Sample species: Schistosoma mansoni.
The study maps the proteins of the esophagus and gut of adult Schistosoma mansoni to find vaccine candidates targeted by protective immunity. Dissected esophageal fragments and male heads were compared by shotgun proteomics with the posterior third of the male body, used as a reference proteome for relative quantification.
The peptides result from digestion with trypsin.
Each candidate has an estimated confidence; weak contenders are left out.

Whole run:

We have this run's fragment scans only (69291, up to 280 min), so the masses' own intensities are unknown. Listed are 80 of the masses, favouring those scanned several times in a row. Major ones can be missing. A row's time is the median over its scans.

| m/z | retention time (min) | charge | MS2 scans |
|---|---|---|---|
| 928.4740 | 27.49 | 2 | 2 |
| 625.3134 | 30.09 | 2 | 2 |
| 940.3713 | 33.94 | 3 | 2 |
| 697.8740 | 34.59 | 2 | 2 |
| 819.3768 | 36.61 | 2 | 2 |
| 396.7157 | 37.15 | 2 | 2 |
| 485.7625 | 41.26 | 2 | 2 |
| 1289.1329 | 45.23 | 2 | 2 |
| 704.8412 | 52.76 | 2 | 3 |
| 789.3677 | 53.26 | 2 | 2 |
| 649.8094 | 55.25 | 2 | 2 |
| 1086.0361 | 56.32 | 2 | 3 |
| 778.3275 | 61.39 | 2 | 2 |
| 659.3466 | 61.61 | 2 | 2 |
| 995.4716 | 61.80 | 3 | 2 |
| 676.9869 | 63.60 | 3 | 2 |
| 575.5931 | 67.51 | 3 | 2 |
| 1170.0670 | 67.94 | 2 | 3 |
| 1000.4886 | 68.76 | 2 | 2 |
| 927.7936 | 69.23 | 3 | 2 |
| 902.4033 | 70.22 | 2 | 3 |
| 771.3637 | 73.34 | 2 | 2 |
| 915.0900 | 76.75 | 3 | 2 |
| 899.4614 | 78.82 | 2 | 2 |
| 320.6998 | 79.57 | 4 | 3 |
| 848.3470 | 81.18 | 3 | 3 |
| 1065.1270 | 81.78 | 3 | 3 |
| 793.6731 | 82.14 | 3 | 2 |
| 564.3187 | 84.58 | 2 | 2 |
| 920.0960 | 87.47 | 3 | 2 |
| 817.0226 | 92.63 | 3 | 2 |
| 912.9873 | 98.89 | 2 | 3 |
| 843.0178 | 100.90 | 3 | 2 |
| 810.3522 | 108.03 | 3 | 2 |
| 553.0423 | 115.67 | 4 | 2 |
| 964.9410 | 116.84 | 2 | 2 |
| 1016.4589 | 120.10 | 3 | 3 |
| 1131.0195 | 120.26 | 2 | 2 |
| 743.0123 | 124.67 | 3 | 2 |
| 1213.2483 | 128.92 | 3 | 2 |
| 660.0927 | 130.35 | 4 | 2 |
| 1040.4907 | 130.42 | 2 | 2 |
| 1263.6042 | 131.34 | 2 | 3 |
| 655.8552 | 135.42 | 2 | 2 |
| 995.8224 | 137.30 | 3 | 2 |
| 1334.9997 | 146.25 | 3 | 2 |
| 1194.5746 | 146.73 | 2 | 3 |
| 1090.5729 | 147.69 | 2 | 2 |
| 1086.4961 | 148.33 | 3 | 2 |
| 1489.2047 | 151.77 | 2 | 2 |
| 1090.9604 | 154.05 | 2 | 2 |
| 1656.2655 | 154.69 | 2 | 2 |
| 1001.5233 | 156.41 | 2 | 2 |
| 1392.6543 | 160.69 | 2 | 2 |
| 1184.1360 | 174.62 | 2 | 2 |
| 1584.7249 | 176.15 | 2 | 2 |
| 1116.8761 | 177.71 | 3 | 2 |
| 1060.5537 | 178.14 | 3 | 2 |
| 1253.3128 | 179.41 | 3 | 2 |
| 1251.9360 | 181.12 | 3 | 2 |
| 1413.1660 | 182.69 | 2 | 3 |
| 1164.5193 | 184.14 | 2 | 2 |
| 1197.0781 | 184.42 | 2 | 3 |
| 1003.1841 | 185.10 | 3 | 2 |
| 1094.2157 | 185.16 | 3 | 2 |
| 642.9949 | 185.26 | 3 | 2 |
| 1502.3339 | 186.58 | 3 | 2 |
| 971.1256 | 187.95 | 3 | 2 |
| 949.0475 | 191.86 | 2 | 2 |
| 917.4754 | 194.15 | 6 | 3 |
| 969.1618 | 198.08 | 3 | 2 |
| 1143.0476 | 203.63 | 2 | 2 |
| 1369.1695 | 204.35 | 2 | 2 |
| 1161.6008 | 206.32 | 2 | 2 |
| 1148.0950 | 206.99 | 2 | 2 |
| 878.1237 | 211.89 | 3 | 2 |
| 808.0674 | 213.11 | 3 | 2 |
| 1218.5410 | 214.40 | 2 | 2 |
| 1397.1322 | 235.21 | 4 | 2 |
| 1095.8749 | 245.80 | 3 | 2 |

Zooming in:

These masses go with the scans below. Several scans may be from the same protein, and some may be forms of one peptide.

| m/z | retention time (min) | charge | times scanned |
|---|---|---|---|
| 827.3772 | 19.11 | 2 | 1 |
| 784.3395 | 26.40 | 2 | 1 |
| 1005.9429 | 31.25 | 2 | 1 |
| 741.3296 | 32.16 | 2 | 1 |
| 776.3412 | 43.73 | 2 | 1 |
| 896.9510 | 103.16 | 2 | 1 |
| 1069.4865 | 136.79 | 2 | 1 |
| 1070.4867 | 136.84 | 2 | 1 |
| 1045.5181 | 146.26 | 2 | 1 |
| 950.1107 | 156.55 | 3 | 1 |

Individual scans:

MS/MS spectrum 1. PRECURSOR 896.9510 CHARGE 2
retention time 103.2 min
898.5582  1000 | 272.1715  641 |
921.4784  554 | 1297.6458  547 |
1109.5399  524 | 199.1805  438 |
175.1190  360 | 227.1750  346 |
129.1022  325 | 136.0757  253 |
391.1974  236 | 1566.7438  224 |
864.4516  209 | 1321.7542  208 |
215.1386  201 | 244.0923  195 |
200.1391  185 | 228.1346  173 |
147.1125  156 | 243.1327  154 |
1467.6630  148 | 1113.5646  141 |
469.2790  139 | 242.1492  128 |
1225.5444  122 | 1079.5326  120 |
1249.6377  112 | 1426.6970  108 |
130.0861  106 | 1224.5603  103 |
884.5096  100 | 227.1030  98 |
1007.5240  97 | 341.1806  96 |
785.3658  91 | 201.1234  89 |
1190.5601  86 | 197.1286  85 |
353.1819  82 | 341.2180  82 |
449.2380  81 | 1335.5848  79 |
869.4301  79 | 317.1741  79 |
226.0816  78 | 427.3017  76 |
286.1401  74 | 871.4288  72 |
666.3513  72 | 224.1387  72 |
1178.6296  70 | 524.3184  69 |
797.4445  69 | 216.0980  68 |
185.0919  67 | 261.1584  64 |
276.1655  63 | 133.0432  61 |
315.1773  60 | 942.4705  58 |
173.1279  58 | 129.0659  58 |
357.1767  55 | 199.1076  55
Top candidate: IIVDQN[Deamidated]GMGPTGGYITR - very high
From: Synaptosomal-associated protein (G4V9U7)
Annotation:
y9+: 921.48
y11+: 1109.54
a2+: 199.18
y1+: 175.12
b2+: 227.18
immonium Y: 136.08
int. GGYI: 391.20
y15+: 1566.74
y8+: 864.45
y14+: 1467.66
y12+: 1224.56
y13-NH3+: 1335.58
y6+: 666.35
int. TGG: 216.10
y2+: 276.17

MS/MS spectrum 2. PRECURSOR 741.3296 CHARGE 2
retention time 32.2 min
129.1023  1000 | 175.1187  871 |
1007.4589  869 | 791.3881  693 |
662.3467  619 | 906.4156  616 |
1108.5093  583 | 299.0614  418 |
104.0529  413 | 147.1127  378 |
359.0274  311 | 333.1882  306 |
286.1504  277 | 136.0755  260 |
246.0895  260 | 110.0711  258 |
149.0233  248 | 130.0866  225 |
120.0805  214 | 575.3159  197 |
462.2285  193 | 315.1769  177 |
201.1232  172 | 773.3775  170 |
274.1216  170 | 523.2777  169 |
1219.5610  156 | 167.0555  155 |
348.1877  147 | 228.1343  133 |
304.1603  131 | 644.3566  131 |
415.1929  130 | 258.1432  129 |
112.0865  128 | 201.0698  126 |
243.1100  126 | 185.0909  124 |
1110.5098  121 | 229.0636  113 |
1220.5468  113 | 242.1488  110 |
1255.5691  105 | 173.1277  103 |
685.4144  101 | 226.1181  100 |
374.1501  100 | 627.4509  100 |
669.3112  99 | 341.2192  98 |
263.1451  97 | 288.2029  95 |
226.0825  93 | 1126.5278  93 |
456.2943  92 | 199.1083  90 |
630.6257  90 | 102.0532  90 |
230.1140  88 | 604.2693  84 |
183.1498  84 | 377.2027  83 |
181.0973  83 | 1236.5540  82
Top candidate: MNQTTDESLEASR - very high
From: Synaptosomal-associated protein (G4V9U7)
Annotation:
y1+: 175.12
y9+: 1007.46
y7+: 791.39
y6+: 662.35
y8+: 906.42
y10+: 1108.51
immonium M: 104.05
y3+: 333.19
b2+: 246.09
y5+: 575.32
y4+: 462.23
y3-H2O+: 315.18
int. SL: 201.12
y7-H2O+: 773.38
y11-NH3+: 1219.56
immonium R-NH3: 112.09
int. NQ: 243.11
b2-NH3+: 229.06
int. SL-CO: 173.13
b3+: 374.15
int. QT: 230.11
y11+: 1236.55

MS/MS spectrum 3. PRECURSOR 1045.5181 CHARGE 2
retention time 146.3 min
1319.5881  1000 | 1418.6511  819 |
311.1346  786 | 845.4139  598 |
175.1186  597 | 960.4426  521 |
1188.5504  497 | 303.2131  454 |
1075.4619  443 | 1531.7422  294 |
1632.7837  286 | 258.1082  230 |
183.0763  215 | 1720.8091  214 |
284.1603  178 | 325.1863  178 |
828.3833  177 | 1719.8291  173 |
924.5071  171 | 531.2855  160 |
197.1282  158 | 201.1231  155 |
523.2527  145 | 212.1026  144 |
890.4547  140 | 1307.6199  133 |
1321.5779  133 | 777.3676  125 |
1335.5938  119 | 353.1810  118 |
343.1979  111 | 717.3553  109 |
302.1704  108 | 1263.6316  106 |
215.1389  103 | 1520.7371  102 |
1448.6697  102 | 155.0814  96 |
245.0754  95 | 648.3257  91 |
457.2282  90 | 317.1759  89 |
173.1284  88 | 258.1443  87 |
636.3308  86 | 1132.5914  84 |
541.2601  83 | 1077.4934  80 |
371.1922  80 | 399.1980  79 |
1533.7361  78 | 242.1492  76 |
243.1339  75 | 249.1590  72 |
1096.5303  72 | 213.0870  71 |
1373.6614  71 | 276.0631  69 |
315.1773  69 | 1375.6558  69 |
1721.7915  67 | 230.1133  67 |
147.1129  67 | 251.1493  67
Top candidate: EAGISTLVMLDDQGEQLDR - high
From: Synaptosomal-associated protein (G4V9U7)
Annotation:
y11+: 1319.59
y12+: 1418.65
y7+: 845.41
y1+: 175.12
y8+: 960.44
y10+: 1188.55
y9+: 1075.46
y13+: 1531.74
y14+: 1632.78
b3+: 258.11
b2-H2O+: 183.08
int. IST-H2O: 284.16
y7-NH3+: 828.38
y15+: 1719.83
y4+: 531.29
int. TL-H2O: 197.13
int. IS: 201.12
b4-H2O+: 353.18
a4+: 343.20
y6+: 717.36
int. IST: 302.17
int. TL: 215.14
int. IS-CO: 173.13
int. GIS: 258.14
b6-H2O+: 541.26
b4+: 371.19
int. QL: 242.15
b13+: 1373.66
a3+: 230.11

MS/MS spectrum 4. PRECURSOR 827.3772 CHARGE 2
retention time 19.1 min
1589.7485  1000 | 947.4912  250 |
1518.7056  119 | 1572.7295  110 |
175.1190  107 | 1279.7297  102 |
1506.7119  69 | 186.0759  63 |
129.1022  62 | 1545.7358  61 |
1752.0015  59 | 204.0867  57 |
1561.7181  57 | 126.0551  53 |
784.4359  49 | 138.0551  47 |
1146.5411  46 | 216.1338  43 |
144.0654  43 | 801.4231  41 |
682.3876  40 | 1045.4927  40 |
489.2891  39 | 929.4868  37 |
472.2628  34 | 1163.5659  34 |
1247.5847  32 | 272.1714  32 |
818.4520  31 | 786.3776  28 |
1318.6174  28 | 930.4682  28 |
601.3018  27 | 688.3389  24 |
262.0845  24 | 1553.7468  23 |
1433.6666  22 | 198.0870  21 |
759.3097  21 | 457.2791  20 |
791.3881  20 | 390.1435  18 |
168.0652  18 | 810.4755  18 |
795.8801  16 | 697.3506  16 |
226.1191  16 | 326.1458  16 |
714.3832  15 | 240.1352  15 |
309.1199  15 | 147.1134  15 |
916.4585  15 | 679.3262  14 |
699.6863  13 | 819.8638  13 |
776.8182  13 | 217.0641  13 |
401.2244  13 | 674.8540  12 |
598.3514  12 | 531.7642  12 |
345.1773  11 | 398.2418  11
Top candidate: M[Oxidation]NQTTDESLEASRR - very high
From: Synaptosomal-associated protein (G4V9U7)
Annotation:
y8+: 947.49
y1+: 175.12
y13+: 1506.71
y10-NH3+: 1146.54
y7-NH3+: 801.42
y9-NH3+: 1045.49
y4+: 489.29
y8-H2O+: 929.49
y4-NH3+: 472.26
y10+: 1163.57
y11-NH3+: 1247.58
y7+: 818.45
y8-NH3+: 930.47
y5-NH3+: 601.30
b2+: 262.08
b2-CH4SO+: 198.09
b3+: 390.14
b3-CH4SO+: 326.15
y6-NH3+: 714.38
y3-NH3+: 401.22
y9++: 531.76

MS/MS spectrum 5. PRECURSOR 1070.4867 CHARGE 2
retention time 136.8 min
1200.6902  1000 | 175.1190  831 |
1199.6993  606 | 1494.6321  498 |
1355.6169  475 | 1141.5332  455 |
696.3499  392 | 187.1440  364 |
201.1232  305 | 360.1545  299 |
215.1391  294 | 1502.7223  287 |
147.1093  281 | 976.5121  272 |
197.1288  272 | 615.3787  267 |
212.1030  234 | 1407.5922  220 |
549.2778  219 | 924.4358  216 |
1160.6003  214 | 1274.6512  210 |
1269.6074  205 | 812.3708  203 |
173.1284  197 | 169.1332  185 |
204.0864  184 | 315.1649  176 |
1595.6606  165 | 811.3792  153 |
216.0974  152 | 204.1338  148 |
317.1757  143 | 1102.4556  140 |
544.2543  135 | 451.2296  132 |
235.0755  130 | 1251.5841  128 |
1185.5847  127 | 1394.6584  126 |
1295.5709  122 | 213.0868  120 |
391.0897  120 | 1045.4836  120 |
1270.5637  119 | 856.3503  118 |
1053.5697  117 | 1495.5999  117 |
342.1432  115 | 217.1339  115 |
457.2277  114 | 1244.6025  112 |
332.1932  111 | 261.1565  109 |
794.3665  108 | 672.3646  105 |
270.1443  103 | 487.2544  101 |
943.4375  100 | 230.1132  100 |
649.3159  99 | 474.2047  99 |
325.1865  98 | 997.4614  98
Top candidate: SISM[Oxidation]SNFSQSEIDFLC[Carbamidomethyl]TR selected as M+2 - moderate
From: Putative hiv-1 rev binding protein, hrbl (G4V8H9), if the peptide is right
Annotation:
y1+: 175.12
y11+: 1355.62
y5+: 696.35
b2+: 201.12
y12+: 1502.72
y4+: 549.28
a2+: 173.13
y6+: 811.38
y10-NH3+: 1251.58
b3-H2O+: 270.14

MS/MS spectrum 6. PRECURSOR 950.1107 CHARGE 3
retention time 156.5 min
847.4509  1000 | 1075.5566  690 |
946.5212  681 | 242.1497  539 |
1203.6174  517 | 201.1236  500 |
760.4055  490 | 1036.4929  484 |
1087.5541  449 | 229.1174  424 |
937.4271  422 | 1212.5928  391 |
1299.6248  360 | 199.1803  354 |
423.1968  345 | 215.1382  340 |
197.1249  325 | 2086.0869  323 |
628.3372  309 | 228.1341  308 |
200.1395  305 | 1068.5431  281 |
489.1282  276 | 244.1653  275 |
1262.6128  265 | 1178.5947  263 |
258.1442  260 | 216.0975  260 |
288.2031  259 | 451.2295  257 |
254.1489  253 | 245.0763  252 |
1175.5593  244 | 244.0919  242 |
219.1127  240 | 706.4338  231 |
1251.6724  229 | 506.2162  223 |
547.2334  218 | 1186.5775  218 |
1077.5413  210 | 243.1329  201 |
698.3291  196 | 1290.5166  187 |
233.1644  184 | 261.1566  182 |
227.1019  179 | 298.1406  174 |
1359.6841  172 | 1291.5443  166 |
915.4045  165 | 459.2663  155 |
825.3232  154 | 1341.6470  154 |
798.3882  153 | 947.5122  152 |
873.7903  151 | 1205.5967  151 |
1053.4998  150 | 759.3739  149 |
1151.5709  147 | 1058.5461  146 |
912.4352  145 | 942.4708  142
Top candidate: ITNDAREDEMDQNLQEVSGMIGNLR - high
From: Synaptosomal-associated protein (G4V9U7)
Annotation:
y8+: 847.45
y10+: 1075.56
y9+: 946.52
y11+: 1203.62
y7+: 760.41
b2+: 215.14
b2-H2O+: 197.12
y2+: 288.20
y11-NH3+: 1186.58
b11+: 1290.52
b8+: 915.40
y4+: 459.27
y10-NH3+: 1058.55

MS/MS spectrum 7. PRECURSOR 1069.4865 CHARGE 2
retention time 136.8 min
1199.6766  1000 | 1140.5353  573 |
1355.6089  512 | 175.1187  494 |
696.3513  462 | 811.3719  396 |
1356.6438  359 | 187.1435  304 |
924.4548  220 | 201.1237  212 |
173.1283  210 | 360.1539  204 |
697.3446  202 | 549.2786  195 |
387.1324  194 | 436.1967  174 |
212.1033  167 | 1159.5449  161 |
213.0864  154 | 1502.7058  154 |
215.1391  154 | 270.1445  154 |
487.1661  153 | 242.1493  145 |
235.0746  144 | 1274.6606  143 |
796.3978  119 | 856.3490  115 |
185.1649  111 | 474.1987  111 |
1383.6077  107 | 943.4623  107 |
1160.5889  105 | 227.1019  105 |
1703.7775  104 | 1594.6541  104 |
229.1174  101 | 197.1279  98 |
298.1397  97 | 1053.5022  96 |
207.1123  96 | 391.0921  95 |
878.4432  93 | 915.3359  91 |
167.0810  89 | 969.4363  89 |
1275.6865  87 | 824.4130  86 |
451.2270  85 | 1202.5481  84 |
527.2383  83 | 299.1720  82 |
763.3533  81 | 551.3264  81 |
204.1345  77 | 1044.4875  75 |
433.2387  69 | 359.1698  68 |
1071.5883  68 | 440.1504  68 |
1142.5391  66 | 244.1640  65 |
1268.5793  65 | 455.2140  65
Top candidate: SISM[Oxidation]SNFSQSEIDFLC[Carbamidomethyl]TR - high
From: Putative hiv-1 rev binding protein, hrbl (G4V8H9)
Annotation:
y9+: 1140.54
y11+: 1355.61
y1+: 175.12
y5+: 696.35
y6+: 811.37
y7+: 924.45
b2+: 201.12
a2+: 173.13
y4+: 549.28
y3+: 436.20
y12+: 1502.71
b3-H2O+: 270.14
y14+: 1703.78
y8+: 1053.50
y16++: 969.44
y10+: 1268.58

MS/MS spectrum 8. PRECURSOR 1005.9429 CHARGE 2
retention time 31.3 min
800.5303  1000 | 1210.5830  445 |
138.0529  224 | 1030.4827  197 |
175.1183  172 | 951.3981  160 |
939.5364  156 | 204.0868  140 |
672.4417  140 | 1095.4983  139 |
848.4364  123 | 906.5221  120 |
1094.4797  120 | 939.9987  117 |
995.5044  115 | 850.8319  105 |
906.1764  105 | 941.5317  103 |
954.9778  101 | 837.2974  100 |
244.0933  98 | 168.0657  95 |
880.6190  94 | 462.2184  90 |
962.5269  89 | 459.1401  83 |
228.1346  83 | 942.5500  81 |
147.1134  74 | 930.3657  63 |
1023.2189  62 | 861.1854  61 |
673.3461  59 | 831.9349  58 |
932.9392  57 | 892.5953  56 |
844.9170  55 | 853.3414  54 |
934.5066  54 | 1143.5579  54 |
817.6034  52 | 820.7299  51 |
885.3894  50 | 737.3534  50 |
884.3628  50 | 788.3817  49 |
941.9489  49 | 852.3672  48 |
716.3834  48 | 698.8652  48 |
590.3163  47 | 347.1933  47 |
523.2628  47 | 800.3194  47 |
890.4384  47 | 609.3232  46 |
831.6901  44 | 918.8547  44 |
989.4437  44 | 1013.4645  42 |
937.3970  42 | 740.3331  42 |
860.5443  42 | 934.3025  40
Top candidate: INEGM[Oxidation]DQINQDM[Oxidation]KDAEK - high
From: Synaptosomal-associated protein (G4V9U7)
Annotation:
y9-CH4SO+: 1030.48
y9+: 1094.48
y4+: 462.22
b2+: 228.13
y1+: 147.11
y6+: 737.35
y7-CH4SO+: 788.38
y5+: 590.32
y3+: 347.19

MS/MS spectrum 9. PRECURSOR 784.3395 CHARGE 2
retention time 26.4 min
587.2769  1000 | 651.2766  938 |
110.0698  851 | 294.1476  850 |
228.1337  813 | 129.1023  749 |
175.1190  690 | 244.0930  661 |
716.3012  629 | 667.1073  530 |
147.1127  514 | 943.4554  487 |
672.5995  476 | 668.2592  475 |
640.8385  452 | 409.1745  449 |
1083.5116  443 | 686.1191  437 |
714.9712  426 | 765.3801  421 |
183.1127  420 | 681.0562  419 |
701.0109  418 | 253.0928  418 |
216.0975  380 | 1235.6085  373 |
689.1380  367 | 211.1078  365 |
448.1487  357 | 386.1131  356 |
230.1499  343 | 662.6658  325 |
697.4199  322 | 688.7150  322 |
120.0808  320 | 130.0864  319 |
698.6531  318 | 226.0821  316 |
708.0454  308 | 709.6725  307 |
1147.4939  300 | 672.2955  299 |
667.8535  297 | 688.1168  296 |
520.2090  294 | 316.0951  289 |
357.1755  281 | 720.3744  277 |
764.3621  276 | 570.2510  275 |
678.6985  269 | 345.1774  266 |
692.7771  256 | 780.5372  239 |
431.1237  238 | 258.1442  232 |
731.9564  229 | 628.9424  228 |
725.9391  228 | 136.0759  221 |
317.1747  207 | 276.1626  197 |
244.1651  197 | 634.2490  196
Against scan 8, the neutral mass is about 443.21 Da lighter. Shared peaks include that scan's b2+ and y1+. Shifted by that mass: that scan's y6+ to 294.15 (y2+ here), y9+ to 651.28 (y5+ here).
Top candidate: INEGM[Oxidation]DQINQDM[Oxidation]K - very high
From: Synaptosomal-associated protein (G4V9U7)
Annotation:
y5-CH4SO+: 587.28
y5+: 651.28
y2+: 294.15
b2+: 228.13
y1-H2O+: 129.10
y1+: 147.11
y3+: 409.17
b2-NH3+: 211.11
int. NEGM[Oxidation]: 448.15
y2-CH4SO+: 230.15
y1-NH3+: 130.09
y4-NH3+: 520.21
b3+: 357.18
y6+: 764.36
y3-CH4SO+: 345.18
y5-NH3+: 634.25

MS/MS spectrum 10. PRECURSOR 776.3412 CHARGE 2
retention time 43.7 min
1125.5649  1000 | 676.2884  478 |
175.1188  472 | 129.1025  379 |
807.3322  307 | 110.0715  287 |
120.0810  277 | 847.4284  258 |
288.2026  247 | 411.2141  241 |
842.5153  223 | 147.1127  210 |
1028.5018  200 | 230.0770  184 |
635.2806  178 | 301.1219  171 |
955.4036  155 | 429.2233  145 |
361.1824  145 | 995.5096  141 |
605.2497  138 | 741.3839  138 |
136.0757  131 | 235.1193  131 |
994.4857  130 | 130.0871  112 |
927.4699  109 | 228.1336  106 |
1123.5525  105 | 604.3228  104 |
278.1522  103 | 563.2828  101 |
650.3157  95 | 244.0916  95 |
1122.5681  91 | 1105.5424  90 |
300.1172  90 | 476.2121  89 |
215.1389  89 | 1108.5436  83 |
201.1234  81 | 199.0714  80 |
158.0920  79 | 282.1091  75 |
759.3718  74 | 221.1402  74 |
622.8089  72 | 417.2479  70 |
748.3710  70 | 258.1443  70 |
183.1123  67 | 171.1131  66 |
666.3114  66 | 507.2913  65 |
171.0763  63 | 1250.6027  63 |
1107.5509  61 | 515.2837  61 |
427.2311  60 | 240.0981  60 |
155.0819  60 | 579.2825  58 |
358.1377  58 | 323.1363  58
Against scan 9, the neutral mass is about 16.00 Da lighter. Recurring here: scan 9's b2+ and y1+. Moved by the same mass: scan 9's y2+ to 278.15, y5+ to 635.28, y6+ to 748.37.
Top candidate: INEGM[Oxidation]DQINQDMK - high
From: Synaptosomal-associated protein (G4V9U7)
Annotation:
y1-H2O+: 129.10
y1+: 147.11
y5+: 635.28
y1-NH3+: 130.09
b2+: 228.13
y2+: 278.15
y6+: 748.37

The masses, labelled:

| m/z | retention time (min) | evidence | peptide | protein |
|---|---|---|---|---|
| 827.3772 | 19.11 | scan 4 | M[Oxidation]NQTTDESLEASRR | Synaptosomal-associated protein (G4V9U7) |
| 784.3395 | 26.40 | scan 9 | INEGM[Oxidation]DQINQDM[Oxidation]K | Synaptosomal-associated protein (G4V9U7) |
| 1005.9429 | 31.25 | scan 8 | INEGM[Oxidation]DQINQDM[Oxidation]KDAEK | Synaptosomal-associated protein (G4V9U7) |
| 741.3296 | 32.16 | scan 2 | MNQTTDESLEASR | Synaptosomal-associated protein (G4V9U7) |
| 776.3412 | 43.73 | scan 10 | INEGM[Oxidation]DQINQDMK | Synaptosomal-associated protein (G4V9U7) |
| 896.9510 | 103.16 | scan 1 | IIVDQN[Deamidated]GMGPTGGYITR | Synaptosomal-associated protein (G4V9U7) |
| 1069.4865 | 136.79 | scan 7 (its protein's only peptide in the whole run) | SISM[Oxidation]SNFSQSEIDFLC[Carbamidomethyl]TR | Putative hiv-1 rev binding protein, hrbl (G4V8H9) (rests on one peptide) |
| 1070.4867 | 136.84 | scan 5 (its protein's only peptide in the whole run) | SISM[Oxidation]SNFSQSEIDFLC[Carbamidomethyl]TR selected as M+2 (uncertain) | Putative hiv-1 rev binding protein, hrbl (G4V8H9), if the peptide is right (rests on one peptide) |
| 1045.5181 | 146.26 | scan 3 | EAGISTLVMLDDQGEQLDR | Synaptosomal-associated protein (G4V9U7) |
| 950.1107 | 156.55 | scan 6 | ITNDAREDEMDQNLQEVSGMIGNLR | Synaptosomal-associated protein (G4V9U7) |

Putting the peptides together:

- Scans 1, 2, 3, 4, 6, 8, 9 and 10: 7 peptides of Synaptosomal-associated protein (G4V9U7). These scans cover residues 22-35, 45-80 and 122-163 of its 206 residues.